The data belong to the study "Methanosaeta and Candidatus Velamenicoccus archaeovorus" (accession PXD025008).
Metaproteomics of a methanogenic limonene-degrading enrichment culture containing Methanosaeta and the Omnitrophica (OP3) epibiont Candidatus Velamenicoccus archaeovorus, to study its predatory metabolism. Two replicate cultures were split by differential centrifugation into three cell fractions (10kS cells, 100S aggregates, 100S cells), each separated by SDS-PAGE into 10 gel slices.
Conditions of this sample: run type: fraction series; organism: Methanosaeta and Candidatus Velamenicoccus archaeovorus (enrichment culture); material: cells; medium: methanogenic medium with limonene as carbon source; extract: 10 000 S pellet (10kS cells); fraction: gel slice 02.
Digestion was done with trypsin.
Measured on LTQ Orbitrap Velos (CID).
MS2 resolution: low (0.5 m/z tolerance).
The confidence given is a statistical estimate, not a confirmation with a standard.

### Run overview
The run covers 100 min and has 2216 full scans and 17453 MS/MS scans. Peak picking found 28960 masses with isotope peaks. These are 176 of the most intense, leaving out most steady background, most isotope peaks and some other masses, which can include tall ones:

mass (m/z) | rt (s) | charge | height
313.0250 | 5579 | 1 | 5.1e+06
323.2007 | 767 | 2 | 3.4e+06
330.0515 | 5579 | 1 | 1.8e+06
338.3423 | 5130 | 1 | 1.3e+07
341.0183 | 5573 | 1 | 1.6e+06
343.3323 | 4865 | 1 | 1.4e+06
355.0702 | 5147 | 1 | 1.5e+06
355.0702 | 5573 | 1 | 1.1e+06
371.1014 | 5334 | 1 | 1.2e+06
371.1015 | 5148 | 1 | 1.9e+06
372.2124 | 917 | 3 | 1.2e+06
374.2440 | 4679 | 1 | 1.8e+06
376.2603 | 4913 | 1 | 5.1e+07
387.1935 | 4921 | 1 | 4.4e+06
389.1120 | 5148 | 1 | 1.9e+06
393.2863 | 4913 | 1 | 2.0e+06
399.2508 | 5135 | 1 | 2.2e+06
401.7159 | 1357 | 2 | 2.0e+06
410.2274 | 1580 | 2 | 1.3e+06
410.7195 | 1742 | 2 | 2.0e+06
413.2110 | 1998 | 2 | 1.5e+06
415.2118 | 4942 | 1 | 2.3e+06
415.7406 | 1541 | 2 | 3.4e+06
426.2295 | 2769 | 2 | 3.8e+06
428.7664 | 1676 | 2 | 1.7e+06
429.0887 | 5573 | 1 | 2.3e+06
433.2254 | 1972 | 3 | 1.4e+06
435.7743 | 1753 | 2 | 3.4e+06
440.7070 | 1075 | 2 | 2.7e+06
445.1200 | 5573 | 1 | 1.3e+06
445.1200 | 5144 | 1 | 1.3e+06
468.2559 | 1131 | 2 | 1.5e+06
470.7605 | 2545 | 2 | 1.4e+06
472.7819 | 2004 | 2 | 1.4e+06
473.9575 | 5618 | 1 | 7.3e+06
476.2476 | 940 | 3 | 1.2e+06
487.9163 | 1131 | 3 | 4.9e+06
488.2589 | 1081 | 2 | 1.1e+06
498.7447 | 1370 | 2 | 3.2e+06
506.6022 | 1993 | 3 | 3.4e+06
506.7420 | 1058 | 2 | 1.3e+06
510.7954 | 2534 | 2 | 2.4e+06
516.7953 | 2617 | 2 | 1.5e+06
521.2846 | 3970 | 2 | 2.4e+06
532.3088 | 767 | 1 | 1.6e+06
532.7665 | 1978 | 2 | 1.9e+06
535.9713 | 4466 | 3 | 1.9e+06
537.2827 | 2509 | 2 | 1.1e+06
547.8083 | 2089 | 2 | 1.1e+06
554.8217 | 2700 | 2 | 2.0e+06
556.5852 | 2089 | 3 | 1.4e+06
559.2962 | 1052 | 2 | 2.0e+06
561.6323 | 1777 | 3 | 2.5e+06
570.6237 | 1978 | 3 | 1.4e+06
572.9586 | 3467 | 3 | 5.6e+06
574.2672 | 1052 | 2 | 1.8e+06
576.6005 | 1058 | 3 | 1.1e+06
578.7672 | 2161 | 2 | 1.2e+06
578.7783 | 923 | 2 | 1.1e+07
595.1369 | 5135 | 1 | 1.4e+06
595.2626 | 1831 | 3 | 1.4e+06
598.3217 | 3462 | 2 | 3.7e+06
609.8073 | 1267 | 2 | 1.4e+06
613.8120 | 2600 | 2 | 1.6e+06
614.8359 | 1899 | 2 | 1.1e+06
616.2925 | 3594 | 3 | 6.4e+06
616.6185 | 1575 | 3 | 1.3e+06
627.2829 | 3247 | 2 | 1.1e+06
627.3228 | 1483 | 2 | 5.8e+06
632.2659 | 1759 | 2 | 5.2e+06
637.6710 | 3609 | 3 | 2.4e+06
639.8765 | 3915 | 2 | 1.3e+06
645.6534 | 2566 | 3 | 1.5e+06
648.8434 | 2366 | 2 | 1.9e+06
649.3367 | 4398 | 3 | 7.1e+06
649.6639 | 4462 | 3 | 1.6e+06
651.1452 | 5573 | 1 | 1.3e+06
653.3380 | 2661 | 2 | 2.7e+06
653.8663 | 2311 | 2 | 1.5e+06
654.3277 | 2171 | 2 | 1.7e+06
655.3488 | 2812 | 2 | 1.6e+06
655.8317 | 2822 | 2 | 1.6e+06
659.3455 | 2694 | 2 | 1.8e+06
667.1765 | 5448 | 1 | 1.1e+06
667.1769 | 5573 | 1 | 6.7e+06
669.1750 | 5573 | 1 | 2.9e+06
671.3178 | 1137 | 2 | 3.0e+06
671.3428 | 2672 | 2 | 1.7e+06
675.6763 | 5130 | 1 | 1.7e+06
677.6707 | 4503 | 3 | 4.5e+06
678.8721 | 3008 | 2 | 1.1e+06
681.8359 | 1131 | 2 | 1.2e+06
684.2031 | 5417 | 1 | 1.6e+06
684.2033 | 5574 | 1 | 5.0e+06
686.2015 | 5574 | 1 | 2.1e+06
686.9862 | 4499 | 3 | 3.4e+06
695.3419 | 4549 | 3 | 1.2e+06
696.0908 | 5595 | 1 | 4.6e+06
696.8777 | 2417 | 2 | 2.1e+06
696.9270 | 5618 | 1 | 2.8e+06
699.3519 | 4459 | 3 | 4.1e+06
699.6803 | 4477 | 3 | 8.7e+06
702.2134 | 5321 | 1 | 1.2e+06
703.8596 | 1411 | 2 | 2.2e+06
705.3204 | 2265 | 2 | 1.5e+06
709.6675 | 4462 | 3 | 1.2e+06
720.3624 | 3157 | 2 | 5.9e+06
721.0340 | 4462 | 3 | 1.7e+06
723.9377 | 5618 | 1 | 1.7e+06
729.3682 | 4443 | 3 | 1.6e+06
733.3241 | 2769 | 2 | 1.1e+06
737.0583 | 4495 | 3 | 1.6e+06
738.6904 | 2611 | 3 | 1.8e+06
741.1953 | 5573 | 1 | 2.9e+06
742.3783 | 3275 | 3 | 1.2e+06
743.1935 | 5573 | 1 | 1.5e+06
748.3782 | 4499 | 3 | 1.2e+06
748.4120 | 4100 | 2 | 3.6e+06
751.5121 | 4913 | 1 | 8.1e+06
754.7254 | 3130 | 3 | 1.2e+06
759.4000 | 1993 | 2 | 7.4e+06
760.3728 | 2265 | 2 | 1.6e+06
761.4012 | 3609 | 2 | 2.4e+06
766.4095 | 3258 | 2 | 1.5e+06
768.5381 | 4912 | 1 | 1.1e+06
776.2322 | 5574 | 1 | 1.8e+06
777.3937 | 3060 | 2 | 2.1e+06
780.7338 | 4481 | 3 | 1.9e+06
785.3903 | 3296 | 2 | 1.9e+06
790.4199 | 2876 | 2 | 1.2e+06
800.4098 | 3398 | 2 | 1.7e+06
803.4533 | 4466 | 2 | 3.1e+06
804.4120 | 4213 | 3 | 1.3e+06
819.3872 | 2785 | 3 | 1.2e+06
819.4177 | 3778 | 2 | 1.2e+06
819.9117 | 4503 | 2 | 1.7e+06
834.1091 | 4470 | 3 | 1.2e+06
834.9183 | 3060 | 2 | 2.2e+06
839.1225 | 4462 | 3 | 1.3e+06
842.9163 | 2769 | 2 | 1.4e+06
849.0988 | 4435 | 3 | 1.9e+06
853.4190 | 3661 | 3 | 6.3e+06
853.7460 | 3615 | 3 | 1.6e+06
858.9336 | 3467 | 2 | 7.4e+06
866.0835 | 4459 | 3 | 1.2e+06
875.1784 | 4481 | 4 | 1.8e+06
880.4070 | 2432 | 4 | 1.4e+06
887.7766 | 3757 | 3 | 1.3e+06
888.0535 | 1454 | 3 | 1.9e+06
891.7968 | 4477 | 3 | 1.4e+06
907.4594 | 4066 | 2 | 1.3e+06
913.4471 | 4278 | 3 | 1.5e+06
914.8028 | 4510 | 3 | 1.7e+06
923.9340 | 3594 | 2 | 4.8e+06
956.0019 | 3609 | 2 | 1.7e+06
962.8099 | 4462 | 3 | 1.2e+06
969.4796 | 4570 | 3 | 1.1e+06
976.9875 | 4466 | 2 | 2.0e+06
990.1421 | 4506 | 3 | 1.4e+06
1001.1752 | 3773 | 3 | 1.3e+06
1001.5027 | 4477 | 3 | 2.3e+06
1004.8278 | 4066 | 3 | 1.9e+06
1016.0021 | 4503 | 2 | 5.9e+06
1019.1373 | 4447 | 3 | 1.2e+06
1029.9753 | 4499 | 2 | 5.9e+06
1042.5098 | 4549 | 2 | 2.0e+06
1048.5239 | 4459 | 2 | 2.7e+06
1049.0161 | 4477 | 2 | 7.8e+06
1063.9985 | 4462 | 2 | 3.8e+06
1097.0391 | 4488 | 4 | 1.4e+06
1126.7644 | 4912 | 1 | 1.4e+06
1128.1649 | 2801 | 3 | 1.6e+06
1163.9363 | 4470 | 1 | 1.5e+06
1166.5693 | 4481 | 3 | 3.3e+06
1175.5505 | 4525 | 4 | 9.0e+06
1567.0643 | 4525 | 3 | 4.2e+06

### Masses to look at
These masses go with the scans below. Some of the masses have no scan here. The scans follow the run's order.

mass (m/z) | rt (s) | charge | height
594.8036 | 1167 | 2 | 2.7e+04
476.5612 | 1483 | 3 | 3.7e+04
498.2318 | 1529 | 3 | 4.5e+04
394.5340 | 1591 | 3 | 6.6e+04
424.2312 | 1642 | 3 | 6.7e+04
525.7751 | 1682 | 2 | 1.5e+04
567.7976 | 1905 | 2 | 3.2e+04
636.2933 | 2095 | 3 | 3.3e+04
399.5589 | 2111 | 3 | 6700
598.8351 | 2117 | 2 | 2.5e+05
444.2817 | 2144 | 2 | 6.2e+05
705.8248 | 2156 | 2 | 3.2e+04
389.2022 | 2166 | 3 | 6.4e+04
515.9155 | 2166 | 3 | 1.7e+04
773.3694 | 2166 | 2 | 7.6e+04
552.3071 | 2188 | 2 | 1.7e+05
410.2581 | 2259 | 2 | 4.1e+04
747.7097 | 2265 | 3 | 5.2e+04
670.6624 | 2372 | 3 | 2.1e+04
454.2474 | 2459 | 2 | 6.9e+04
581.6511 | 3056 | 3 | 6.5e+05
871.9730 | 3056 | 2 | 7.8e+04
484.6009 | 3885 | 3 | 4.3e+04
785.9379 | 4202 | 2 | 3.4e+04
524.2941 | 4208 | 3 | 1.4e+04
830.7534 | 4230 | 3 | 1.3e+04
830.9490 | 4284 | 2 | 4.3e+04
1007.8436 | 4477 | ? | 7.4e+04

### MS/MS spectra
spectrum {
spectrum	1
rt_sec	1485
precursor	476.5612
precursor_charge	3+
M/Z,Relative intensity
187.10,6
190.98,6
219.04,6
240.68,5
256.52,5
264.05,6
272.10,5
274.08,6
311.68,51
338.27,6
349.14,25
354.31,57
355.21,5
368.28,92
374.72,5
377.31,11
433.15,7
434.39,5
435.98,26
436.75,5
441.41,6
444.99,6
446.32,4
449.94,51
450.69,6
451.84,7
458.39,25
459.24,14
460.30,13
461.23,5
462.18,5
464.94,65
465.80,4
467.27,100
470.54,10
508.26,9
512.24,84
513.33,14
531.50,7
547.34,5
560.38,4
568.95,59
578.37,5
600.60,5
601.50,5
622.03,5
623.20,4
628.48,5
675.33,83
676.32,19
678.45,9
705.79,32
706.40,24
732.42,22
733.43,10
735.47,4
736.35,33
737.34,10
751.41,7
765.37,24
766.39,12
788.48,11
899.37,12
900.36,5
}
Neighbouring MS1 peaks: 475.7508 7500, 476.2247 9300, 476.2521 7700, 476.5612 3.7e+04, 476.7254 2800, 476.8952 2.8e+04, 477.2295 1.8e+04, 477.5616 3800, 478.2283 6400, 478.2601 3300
Sequence: QYPHNIYYSSR [99%]
Interpreted peaks: b2-H2O 274.08; b5-H2O 2+ 311.68; y5 2+ 338.27; y3 349.14; b6-H2O 2+ 368.28; b6 2+ 377.31; b7-H2O 2+ 449.94; y7 2+ 451.84; precursor-H2O 3+ 470.54; b4-H2O 508.26; y4 512.24; y4 isotope 513.33; y9 2+ 568.95; y5 675.33; y5 isotope 676.32; y6 788.48

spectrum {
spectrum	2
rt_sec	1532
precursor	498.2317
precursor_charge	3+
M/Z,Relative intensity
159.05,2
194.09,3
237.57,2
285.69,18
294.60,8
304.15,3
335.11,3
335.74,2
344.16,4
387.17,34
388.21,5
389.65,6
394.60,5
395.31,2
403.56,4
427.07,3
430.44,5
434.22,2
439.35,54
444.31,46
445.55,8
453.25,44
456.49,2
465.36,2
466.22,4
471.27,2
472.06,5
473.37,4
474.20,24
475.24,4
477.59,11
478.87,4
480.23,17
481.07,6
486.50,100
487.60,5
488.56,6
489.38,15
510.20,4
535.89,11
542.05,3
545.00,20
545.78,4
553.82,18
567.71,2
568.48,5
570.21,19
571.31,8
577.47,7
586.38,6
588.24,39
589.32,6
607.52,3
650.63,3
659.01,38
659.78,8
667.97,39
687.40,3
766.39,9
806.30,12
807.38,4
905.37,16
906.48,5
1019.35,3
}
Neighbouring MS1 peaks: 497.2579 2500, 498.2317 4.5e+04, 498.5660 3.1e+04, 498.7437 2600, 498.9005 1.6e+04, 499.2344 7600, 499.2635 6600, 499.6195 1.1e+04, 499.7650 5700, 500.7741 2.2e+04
Sequence: GTYAHEFVNSPDR [99%]
Interpreted peaks: b2 159.05; y3 2+ 194.09; y4 2+ 237.57; y5 2+ 294.60; b3-H2O 304.15; y6 2+ 344.16; y3 387.17; y3 isotope 388.21; b8-H2O 2+ 444.31; b8 2+ 453.25; y4 474.20; y4 isotope 475.24; b9 2+ 510.20; b10-H2O 2+ 545.00; b10 2+ 553.82; y5-H2O 570.21; y10 2+ 586.38; y5 588.24; y5 isotope 589.32; y11 2+ 667.97; y6 687.40; b7 806.30; b7 isotope 807.38; b8 905.37; b8 isotope 906.48; b9 1019.35

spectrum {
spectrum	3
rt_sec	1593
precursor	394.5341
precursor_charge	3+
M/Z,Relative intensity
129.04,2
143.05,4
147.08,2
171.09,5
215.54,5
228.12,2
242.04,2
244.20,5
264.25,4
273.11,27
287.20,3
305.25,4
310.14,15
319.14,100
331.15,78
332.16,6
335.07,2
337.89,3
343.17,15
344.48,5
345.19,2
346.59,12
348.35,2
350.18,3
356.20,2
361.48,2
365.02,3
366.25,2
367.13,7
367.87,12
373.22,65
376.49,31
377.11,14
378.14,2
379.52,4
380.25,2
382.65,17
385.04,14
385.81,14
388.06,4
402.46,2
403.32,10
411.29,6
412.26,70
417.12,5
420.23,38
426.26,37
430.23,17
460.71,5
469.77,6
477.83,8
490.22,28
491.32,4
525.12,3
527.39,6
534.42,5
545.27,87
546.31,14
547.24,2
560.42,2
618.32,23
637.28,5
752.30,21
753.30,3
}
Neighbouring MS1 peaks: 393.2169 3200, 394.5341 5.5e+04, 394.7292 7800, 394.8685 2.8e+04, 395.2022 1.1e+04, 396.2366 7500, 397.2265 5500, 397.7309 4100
Sequence: KVDFM(ox)DVSPK [99%]
Interpreted peaks: y1-H2O 129.04; y1 147.08; b2 228.12; y2 244.20; y5 2+ 273.11; b5-H2O 2+ 310.14; b5 2+ 319.14; y3 331.15; b3 343.17; y6 2+ 346.59; b6-H2O 2+ 367.87; b6 2+ 376.49; y4-H2O 412.26; y7 2+ 420.23; b7 2+ 426.26; y4 430.23; y8 2+ 477.83; b4 490.22; b4 isotope 491.32; y5 545.27; y5 isotope 546.31; b5 637.28; b6 752.30; b6 isotope 753.30

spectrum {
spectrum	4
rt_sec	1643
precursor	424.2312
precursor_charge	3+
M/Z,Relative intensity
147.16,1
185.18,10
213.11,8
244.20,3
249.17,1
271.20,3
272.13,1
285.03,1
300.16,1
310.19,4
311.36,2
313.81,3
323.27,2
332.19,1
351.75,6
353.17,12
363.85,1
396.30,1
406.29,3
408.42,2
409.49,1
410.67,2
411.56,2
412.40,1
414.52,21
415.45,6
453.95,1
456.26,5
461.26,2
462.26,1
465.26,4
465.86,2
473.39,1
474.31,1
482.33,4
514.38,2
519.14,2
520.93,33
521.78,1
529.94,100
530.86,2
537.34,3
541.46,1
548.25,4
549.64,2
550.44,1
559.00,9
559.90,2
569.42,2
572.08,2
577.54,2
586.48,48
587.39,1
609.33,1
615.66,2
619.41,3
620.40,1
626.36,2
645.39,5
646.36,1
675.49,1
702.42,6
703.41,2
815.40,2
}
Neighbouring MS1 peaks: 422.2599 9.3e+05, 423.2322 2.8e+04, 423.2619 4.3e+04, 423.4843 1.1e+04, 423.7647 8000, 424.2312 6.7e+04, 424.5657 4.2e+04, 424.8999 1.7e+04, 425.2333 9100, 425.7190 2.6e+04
Sequence: VLENIGYTHPK [99%]
Interpreted peaks: a2 185.18; b2 213.11; y2 244.20; b6 2+ 313.81; y5 2+ 323.27; y6 2+ 351.75; y7 2+ 408.42; b4 456.26; y4 482.33; y9-H2O 2+ 520.93; y9 2+ 529.94; y10 2+ 586.48; y5 645.39; y5 isotope 646.36; y6 702.42; y6 isotope 703.41

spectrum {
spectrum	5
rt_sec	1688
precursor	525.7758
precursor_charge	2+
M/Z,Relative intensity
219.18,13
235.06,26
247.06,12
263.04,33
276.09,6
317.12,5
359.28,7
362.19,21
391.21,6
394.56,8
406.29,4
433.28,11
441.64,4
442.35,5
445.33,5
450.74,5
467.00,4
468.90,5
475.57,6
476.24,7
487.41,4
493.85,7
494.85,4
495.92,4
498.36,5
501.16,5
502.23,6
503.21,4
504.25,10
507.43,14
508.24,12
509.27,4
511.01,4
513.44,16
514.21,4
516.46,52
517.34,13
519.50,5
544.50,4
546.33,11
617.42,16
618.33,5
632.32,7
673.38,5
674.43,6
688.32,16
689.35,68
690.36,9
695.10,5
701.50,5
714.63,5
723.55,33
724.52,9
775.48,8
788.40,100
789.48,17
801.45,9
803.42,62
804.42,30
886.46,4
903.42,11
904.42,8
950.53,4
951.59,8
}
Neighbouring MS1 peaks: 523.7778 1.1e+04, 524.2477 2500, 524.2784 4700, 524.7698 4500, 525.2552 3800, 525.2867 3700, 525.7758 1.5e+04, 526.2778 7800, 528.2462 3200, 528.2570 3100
Sequence: VYVGLQDEK [99%]
Interpreted peaks: a2 235.06; b2 263.04; y2 276.09; b3 362.19; y3 391.21; y7 2+ 394.56; y8 2+ 476.24; y4-H2O 501.16; y4-NH3 502.23; precursor-H2O 2+ 516.46; y6 689.35; y6 isotope 690.36; b7 775.48; y7 788.40; y7 isotope 789.48; b8-H2O 886.46; y8 951.59

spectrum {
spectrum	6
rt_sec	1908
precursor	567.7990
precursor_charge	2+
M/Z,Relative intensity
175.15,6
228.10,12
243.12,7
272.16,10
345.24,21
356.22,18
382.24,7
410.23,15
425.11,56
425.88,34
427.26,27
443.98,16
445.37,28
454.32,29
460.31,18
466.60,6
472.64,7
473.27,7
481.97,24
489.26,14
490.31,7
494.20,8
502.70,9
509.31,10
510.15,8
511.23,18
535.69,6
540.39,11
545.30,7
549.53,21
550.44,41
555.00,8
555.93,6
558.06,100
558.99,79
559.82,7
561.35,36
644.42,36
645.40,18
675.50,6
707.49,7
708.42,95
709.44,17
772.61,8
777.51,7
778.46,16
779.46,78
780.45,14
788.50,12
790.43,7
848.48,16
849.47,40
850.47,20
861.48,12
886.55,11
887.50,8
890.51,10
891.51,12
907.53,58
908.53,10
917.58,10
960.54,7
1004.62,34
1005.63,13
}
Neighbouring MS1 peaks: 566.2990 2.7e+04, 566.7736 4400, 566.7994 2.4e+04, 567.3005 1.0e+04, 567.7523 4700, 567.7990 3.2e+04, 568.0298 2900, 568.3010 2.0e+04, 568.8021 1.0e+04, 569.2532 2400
Sequence: LNQAFTDAVR [99%]
Interpreted peaks: y1 175.15; b2 228.10; y3 345.24; b3 356.22; b4-NH3 410.23; b4 427.26; y8 2+ 454.32; y4 460.31; y9 2+ 511.23; y5 561.35; b6 675.50; y6 708.42; y6 isotope 709.44; y7 779.46; y7 isotope 780.45; b7 790.43; b8 861.48; y8-NH3 890.51; y8 907.53; y8 isotope 908.53; b9 960.54

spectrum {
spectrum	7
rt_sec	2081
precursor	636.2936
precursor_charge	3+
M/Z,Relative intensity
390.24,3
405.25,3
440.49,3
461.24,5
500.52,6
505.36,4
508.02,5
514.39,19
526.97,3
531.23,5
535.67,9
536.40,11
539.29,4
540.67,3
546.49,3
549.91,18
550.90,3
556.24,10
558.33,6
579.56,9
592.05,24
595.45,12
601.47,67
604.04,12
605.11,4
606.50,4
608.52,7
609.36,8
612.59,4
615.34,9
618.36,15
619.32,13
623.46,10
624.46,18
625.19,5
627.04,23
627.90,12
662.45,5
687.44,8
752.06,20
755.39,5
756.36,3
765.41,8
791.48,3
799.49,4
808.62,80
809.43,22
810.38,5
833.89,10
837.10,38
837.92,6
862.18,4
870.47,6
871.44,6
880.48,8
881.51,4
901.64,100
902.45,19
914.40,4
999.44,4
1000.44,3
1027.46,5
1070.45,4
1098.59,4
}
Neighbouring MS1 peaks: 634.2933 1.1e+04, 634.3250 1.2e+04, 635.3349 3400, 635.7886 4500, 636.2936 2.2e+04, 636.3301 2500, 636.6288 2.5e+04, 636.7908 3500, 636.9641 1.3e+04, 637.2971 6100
Sequence: APSREEEDLAM(ox)KELGES [99%]
Interpreted peaks: b9 2+ 514.39; b10 2+ 549.91; b16 3+ 601.47; b11 2+ 623.46; y6 662.45; b12 2+ 687.44; b13 2+ 752.06; b14 2+ 808.62; b15 2+ 837.10; y8 880.48; y8 isotope 881.51; b16 2+ 901.64; b8 914.40; b9 1027.46; b10 1098.59

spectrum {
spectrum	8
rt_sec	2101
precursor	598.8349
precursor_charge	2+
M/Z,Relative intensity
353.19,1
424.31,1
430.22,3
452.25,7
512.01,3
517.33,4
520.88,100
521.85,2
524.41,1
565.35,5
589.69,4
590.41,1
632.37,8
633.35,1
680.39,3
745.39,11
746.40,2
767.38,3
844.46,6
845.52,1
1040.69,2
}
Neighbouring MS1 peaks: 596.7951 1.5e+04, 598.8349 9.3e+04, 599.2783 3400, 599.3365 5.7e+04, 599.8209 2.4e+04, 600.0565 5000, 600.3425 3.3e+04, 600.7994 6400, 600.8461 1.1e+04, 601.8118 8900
Sequence: GVPVVIDSPASR [99%]
Interpreted peaks: b4 353.19; y4 430.22; b5 452.25; y5 517.33; y10 2+ 520.88; b6 565.35; precursor-H2O 2+ 589.69; y6 632.37; y6 isotope 633.35; b7 680.39; y7 745.39; y7 isotope 746.40; b8 767.38; y8 844.46; y8 isotope 845.52

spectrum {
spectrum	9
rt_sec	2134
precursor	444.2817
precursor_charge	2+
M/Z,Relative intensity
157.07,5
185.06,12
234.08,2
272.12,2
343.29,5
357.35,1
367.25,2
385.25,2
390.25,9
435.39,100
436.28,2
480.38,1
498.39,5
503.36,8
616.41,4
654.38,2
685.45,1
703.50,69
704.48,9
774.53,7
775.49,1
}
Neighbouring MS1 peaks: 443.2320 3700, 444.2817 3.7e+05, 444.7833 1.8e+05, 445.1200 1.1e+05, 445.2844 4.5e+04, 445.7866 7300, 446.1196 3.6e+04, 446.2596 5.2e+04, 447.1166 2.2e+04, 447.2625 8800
Sequence: IASLLGVSK [99%]
Interpreted peaks: a2 157.07; b2 185.06; y2 234.08; b3 272.12; y7-H2O 2+ 343.29; b4-H2O 367.25; b4 385.25; y4 390.25; precursor-H2O 2+ 435.39; b5-H2O 480.38; b5 498.39; y5 503.36; y6 616.41; b7 654.38; y7-H2O 685.45; y7 703.50; y7 isotope 704.48; y8 774.53; y8 isotope 775.49

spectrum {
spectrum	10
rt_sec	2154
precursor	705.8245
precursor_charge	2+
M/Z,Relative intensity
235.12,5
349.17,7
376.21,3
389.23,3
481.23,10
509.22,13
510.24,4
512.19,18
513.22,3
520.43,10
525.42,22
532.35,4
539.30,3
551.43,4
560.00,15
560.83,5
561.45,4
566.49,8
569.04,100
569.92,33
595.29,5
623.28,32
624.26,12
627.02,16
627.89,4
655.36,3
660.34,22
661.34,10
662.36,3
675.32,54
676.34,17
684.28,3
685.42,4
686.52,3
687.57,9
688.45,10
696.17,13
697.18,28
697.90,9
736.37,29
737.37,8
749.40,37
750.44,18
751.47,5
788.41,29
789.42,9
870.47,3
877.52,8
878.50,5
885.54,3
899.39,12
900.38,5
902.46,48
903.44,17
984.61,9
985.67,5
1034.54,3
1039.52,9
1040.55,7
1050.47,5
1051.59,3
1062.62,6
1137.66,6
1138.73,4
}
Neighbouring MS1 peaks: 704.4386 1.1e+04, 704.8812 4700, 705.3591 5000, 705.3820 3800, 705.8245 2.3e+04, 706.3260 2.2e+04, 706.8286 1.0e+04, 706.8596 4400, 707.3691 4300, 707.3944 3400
Against scan 1, the neutral mass is about 17.03 Da lighter. Recurring here: that scan's y3, y4, y5, y6 and y9 2+.
Sequence: (pyro)-QYPHNIYYSSR [99%]
Interpreted peaks: y3 349.17; a4 481.23; b4 509.22; b4 isotope 510.24; y4 512.19; y4 isotope 513.22; y8 2+ 520.43; y9-H2O 2+ 560.00; y9 2+ 569.04; a5 595.29; b5 623.28; b5 isotope 624.26; y5 675.32; y5 isotope 676.34; b6 736.37; b6 isotope 737.37; y6 788.41; y6 isotope 789.42; b7 899.39; b7 isotope 900.38; y7 902.46; y7 isotope 903.44; a8 1034.54; y8 1039.52; y8 isotope 1040.55; b8 1062.62

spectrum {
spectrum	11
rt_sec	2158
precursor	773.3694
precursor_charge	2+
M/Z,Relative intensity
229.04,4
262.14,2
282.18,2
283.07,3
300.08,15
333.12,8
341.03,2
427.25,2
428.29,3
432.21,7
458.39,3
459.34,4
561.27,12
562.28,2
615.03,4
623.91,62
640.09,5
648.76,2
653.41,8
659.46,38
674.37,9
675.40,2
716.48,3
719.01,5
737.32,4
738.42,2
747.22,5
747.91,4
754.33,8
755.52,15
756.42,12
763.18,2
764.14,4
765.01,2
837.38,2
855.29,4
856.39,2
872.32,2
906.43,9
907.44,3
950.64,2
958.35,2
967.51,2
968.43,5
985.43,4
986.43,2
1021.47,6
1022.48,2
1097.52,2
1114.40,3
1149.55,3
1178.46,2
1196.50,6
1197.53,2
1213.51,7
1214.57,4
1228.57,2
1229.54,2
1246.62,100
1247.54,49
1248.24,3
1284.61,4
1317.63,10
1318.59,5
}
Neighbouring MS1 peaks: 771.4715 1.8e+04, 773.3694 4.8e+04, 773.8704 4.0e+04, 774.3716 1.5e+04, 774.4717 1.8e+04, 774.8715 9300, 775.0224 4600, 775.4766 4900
Sequence: NNAPQDMTIEVASR [99%]
Interpreted peaks: b2 229.04; y2 262.14; b3-NH3 283.07; b3 300.08; y3 333.12; y4 432.21; y5 561.27; y5 isotope 562.28; y11 2+ 623.91; b6 640.09; y12 2+ 659.46; y6 674.37; y6 isotope 675.40; y13 2+ 716.48; b7-NH3 754.33; b8-NH3 855.29; b8-NH3 isotope 856.39; b8 872.32; y8 906.43; y8 isotope 907.44; b9-H2O 967.51; b9-NH3 968.43; b9 985.43; b9 isotope 986.43; y9 1021.47; y9 isotope 1022.48; b10 1114.40; y10 1149.55; b11-NH3 1196.50; b11-NH3 isotope 1197.53; b11 1213.51; b11 isotope 1214.57; y11-H2O 1228.57; y11 1246.62; y11 isotope 1247.54; b12 1284.61; y12 1317.63; y12 isotope 1318.59

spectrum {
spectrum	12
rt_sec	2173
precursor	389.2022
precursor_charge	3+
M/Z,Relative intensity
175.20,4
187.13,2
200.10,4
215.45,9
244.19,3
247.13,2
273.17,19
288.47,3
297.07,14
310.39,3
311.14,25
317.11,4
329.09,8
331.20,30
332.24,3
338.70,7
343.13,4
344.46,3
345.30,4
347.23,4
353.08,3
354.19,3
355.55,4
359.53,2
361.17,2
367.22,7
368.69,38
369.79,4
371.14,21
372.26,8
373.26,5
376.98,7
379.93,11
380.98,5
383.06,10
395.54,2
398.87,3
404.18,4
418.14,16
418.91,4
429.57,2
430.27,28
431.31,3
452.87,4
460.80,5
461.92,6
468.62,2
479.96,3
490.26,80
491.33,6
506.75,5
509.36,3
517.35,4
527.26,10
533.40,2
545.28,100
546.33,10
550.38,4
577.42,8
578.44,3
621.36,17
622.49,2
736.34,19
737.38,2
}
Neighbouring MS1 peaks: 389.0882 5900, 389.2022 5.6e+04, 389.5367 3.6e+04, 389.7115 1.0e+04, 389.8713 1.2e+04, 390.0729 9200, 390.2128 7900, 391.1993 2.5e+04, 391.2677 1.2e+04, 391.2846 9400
Compared with scan 3, the neutral mass is about 16.00 Da lighter. The peaks in common include scan 3's b3, b4, y2, y3, y4, y5 and y5 2+. Moved by the same mass, divided by the ion's charge: that scan's b5 to 621.36, b5 2+ to 311.14, b6 to 736.34, b6 2+ to 368.69, b7 2+ to 418.14.
Sequence: KVDFMDVSPK [99%]
Interpreted peaks: y2 244.19; y5 2+ 273.17; b5 2+ 311.14; y3 331.20; y6 2+ 338.70; b3 343.13; b6 2+ 368.69; b7 2+ 418.14; y4 430.27; y4 isotope 431.31; b4 490.26; b4 isotope 491.33; y5-H2O 527.26; y5 545.28; y5 isotope 546.33; b5 621.36; b5 isotope 622.49; b6 736.34; b6 isotope 737.38

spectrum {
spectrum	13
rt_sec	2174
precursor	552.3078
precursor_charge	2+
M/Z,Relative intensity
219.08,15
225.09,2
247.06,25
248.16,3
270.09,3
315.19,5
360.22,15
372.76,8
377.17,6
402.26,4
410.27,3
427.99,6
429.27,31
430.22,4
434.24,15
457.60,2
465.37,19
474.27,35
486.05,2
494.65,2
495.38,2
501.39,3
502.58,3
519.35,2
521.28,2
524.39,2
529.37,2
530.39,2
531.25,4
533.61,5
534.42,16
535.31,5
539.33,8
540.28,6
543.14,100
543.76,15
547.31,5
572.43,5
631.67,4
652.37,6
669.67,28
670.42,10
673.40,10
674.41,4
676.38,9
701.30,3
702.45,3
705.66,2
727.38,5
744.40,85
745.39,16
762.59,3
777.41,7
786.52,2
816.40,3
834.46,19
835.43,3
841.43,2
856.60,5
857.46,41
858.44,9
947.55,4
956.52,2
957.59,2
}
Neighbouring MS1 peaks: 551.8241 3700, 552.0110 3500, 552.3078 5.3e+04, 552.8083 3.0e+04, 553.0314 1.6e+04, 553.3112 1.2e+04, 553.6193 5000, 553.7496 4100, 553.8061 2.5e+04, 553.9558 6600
Sequence: FVLPQAAETK [95%]
Interpreted peaks: a2 219.08; b2 247.06; y2 248.16; b3 360.22; y7 2+ 372.76; y3 377.17; y8 2+ or a4 429.27; y5 519.35; precursor-H2O 2+ 543.14; y7 744.40; y7 isotope 745.39; y8 857.46; y8 isotope 858.44; y9 956.52

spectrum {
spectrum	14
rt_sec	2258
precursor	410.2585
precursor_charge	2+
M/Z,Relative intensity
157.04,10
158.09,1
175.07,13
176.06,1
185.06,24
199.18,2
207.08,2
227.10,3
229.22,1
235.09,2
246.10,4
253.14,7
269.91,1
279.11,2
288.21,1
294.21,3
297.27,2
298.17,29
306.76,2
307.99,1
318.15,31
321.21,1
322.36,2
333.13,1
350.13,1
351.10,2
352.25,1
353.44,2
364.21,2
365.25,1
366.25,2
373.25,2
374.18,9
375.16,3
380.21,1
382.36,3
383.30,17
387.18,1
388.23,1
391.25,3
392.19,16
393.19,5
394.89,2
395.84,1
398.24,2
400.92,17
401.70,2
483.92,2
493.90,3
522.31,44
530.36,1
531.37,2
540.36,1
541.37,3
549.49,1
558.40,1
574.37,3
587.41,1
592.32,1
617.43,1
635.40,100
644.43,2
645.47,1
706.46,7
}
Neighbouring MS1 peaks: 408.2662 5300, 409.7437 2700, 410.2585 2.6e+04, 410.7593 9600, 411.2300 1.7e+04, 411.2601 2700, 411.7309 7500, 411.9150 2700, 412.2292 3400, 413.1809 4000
Sequence: LALIYAR [98%]
Interpreted peaks: y1-H2O or a2 157.04; y1 175.07; b2 185.06; y2 246.10; b3 298.17; y5 2+ 318.15; a4 383.30; y3-H2O 391.25; y3-NH3 392.19; y4 522.31; b5 574.37; y5 635.40; y6 706.46

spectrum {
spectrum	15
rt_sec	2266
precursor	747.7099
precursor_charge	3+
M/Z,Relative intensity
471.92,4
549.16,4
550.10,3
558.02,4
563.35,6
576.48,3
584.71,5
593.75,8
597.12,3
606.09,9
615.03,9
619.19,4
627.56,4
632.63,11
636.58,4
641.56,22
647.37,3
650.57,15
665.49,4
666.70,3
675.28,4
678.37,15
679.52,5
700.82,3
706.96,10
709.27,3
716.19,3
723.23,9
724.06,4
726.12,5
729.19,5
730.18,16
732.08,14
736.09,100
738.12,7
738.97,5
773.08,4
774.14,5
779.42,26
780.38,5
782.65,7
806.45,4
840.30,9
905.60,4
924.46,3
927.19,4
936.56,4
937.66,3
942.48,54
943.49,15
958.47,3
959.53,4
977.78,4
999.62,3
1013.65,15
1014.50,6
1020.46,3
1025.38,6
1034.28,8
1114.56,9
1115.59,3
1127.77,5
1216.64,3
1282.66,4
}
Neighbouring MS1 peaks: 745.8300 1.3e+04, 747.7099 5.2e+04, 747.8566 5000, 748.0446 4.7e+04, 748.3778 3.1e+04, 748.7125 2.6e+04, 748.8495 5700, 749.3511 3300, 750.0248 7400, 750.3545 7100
Sequence: QKVIIDNTSGATAYTDC(pam)TIR [99%]
Interpreted peaks: y4 563.35; y10 2+ 593.75; b12-H2O 2+ 606.09; b12 2+ 615.03; b13-H2O 2+ 641.56; b13 2+ 650.57; y12 2+ 665.49; y5 678.37; y13-H2O 2+ 706.96; b14-H2O 2+ or b14-NH3 2+ 723.23; b14 2+ 732.08; y14 2+ 773.08; y6 779.42; y6 isotope 780.38; b16 2+ 840.30; y7-H2O 924.46; y7 942.48; b9 999.62; y8 1013.65; y8 isotope 1014.50; y9 1114.56; y9 isotope 1115.59; b11 1127.77

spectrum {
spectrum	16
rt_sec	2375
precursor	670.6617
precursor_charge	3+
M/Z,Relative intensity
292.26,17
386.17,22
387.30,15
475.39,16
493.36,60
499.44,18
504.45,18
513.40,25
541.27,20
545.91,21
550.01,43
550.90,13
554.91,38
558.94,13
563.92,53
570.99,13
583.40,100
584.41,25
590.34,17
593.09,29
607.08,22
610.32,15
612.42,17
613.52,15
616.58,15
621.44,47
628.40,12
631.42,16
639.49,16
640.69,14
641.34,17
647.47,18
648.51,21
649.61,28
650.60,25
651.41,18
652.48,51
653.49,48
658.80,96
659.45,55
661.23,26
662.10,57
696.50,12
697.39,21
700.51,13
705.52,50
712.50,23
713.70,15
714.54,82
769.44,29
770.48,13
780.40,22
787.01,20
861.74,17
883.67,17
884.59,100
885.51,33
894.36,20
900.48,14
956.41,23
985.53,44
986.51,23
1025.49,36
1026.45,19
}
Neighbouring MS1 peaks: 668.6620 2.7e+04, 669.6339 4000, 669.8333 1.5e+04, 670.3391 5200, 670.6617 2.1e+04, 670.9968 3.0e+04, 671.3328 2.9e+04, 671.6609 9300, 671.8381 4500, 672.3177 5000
Sequence: TNHAGGIEGGMTN(deam)GEPVVLR [95%]
Interpreted peaks: y5 2+ 292.26; y3 387.30; y9 2+ 493.36; b11 2+ 513.40; b12-H2O 2+ 554.91; y10 2+ 558.94; b12 2+ 563.92; y5 583.40; y5 isotope 584.41; b13-H2O 2+ 612.42; b13 2+ 621.44; y6 712.50; b15 2+ 714.54; y7 769.44; y7 isotope 770.48; b8 780.40; y8 884.59; y8 isotope 885.51; b10 894.36; y9 985.53; y9 isotope 986.51; b11 1025.49; b11 isotope 1026.45

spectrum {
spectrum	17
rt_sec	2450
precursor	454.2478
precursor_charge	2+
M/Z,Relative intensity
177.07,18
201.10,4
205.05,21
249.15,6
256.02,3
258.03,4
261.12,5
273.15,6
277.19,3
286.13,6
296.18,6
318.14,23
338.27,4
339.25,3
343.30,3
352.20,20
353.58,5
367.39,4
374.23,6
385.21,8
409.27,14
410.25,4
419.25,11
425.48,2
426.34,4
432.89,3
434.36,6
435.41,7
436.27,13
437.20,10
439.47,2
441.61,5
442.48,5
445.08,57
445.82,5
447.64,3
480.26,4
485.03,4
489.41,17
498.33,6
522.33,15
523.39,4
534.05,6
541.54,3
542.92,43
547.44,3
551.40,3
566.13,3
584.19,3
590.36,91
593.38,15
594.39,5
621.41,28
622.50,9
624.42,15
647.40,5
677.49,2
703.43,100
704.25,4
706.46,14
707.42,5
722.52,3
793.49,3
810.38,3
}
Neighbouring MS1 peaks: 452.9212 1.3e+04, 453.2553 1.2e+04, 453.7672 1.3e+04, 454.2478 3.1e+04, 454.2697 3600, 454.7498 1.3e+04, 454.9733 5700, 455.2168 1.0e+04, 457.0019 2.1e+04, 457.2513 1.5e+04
Sequence: GFITDIGGK [99%]
Interpreted peaks: a2 177.07; b2 205.05; y3 261.12; b3 318.14; y7 2+ 352.20; y4 374.23; b4 419.25; precursor-H2O 2+ 445.08; y5 489.41; y6 590.36; b6 647.40; y7 703.43

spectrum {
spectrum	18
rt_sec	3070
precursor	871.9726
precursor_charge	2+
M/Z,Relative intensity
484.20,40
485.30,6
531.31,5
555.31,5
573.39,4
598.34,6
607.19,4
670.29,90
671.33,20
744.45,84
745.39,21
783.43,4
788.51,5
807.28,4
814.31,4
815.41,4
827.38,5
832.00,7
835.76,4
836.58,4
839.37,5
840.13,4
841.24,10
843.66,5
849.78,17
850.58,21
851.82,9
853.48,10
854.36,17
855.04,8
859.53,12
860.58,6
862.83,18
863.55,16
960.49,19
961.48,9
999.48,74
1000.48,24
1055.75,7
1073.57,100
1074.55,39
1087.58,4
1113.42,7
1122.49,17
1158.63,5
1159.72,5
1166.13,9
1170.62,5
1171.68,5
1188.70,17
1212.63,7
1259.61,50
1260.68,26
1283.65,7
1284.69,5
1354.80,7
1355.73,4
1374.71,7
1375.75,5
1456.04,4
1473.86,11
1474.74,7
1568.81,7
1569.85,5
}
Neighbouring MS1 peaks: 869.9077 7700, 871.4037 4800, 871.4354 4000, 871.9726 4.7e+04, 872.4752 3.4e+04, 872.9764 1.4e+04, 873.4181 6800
Sequence: LRVDADLTDNVAATIR [99%]
Interpreted peaks: b4 484.20; b4 isotope 485.30; y5 531.31; b5 555.31; b6 670.29; b6 isotope 671.33; y7 744.45; y7 isotope 745.39; b7 783.43; y8 859.53; y8 isotope 860.58; precursor-H2O 2+ 862.83; y9 960.49; y9 isotope 961.48; b9 999.48; b9 isotope 1000.48; y10 1073.57; y10 isotope 1074.55; b10 1113.42; y11-H2O 1170.62; y11 1188.70; b11 1212.63; y12 1259.61; y12 isotope 1260.68; b12 1283.65; b12 isotope 1284.69; b13 1354.80; b13 isotope 1355.73; y13 1374.71; y13 isotope 1375.75; y14 1473.86; y14 isotope 1474.74; b15 1568.81; b15 isotope 1569.85

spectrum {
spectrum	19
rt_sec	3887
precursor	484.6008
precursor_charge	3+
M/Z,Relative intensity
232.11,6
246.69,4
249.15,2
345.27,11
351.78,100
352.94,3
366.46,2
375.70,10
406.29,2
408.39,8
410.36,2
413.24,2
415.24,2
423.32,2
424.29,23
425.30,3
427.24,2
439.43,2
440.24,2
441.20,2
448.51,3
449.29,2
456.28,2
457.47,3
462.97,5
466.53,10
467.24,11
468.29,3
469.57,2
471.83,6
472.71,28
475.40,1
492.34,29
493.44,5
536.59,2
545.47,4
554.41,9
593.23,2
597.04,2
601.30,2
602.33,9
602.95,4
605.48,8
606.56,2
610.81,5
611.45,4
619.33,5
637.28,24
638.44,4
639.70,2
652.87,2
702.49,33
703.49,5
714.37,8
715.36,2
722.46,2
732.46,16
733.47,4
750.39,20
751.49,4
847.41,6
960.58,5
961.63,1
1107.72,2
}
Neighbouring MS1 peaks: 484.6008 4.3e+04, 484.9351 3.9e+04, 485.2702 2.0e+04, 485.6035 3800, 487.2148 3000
Sequence: FTTGTELPLFIGR [99%]
Interpreted peaks: y2 232.11; y4 2+ 246.69; b2 249.15; y3 345.27; y6 2+ 351.78; b7 2+ 375.70; y7 2+ 408.39; b8 2+ 424.29; b9-H2O 2+ 471.83; y8 2+ 472.71; y4 492.34; y4 isotope 493.44; b10-H2O 2+ 545.47; b10 2+ 554.41; y5 605.48; y5 isotope 606.56; b11 2+ 610.81; b6-H2O 619.33; b6 637.28; b6 isotope 638.44; y6 702.49; y6 isotope 703.49; b7-H2O 732.46; b7-H2O isotope 733.47; b7 750.39; b7 isotope 751.49; b8 847.41; b9 960.58; b9 isotope 961.63; b10 1107.72

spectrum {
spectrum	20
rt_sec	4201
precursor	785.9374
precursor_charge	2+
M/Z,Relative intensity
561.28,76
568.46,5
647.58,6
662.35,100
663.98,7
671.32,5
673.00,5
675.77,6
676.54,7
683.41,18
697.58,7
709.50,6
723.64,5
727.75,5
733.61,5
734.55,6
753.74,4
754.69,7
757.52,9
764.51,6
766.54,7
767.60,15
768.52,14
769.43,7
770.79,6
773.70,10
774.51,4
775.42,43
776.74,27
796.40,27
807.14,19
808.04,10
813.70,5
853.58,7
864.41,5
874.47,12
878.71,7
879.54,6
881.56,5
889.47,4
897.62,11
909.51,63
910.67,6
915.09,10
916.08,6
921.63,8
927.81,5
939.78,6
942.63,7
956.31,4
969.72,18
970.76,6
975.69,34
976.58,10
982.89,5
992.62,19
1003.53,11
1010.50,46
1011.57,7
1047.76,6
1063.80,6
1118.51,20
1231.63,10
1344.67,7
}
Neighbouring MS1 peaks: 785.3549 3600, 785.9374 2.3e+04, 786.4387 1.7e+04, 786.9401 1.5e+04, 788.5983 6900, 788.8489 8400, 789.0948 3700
Sequence: LILIDEVLTPDSSR [99%]
Interpreted peaks: y5 561.28; b5 568.46; y6 662.35; y12 2+ 673.00; y7 775.42; b7 796.40; y8 874.47; a8 881.56; b8 909.51; b8 isotope 910.67; b9-H2O 992.62; y9 1003.53; b9 1010.50; b9 isotope 1011.57; y10 1118.51; y11 1231.63; y12 1344.67

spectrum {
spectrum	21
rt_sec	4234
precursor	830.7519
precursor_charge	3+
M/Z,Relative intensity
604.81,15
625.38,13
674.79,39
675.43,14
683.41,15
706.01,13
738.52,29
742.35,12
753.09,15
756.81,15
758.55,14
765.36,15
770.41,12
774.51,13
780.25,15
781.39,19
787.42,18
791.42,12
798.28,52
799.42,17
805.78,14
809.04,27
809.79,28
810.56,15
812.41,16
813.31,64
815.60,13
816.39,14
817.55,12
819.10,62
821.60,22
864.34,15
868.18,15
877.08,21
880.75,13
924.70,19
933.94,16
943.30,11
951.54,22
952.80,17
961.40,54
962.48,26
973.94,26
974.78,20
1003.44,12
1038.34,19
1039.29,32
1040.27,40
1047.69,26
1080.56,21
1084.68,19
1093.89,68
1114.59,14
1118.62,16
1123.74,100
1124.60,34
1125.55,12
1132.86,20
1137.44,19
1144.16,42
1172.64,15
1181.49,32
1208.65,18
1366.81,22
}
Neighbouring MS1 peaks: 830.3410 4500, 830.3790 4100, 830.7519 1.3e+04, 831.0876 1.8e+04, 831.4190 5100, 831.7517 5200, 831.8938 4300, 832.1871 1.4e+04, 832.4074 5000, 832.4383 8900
Sequence: LIGLEVINVEGATGYYDTNYTGK [99%]
Interpreted peaks: b12 2+ 604.81; b6 625.38; b14-H2O 2+ 674.79; y6 683.41; y13 2+ 706.01; b7 738.52; b15 2+ 765.36; y14 2+ 770.41; y7 798.28; y7 isotope 799.42; y16 2+ 877.08; b9 951.54; y8 961.40; y8 isotope 962.48; y19 2+ 1047.69; b10 1080.56; b20 2+ 1093.89; y21 2+ 1132.86; b21 2+ 1144.16; b22 2+ 1172.64; y10 1181.49; b12 1208.65; b14 1366.81

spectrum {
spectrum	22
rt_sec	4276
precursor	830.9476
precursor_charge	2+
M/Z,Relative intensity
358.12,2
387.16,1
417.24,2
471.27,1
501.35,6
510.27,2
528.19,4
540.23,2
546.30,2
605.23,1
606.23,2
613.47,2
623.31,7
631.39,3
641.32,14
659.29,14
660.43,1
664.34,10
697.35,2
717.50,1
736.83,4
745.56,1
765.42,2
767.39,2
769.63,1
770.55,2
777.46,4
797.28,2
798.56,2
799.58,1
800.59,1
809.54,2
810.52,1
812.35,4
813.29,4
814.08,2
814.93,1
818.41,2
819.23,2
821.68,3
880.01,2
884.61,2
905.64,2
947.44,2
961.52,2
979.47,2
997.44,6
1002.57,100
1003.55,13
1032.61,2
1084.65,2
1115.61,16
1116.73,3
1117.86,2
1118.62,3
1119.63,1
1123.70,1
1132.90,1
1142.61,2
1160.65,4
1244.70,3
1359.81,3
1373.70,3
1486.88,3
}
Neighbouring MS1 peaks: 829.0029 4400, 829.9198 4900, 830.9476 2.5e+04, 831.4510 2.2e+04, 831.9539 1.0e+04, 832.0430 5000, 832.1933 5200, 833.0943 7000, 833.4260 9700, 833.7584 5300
Sequence: TSLDELPQLYNVLR [99%]
Interpreted peaks: y4 501.35; b5-H2O 528.19; b5 546.30; a6 631.39; b6-H2O 641.32; b6 659.29; b6 isotope 660.43; y5 664.34; y12 2+ 736.83; y6 777.46; y7 905.64; b9 997.44; y8 1002.57; y8 isotope 1003.55; y9 1115.61; y9 isotope 1116.73; b10 1160.65; y10 1244.70; y11 1359.81; b12 1373.70; b13 1486.88

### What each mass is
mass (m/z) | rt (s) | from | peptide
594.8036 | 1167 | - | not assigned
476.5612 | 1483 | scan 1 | QYPHNIYYSSR
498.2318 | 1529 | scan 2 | GTYAHEFVNSPDR
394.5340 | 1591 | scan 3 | KVDFM(ox)DVSPK
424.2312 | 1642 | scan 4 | VLENIGYTHPK
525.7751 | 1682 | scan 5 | VYVGLQDEK
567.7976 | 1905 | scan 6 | LNQAFTDAVR
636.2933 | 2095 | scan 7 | APSREEEDLAM(ox)KELGES
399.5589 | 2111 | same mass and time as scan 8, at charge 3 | GVPVVIDSPASR
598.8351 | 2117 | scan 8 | GVPVVIDSPASR
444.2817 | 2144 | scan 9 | IASLLGVSK
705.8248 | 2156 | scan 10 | (pyro)-QYPHNIYYSSR
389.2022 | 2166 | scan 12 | KVDFMDVSPK
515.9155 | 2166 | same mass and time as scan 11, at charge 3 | NNAPQDMTIEVASR
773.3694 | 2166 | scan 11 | NNAPQDMTIEVASR
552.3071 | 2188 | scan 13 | FVLPQAAETK
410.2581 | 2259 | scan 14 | LALIYAR
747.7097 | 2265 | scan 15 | QKVIIDNTSGATAYTDC(pam)TIR
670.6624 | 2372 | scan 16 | TNHAGGIEGGMTN(deam)GEPVVLR
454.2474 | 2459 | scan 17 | GFITDIGGK
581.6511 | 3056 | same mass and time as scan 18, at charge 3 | LRVDADLTDNVAATIR
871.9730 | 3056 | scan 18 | LRVDADLTDNVAATIR
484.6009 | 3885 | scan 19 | FTTGTELPLFIGR
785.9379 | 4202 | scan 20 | LILIDEVLTPDSSR
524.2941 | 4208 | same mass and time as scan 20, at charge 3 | LILIDEVLTPDSSR
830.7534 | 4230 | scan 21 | LIGLEVINVEGATGYYDTNYTGK
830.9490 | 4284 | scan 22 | TSLDELPQLYNVLR
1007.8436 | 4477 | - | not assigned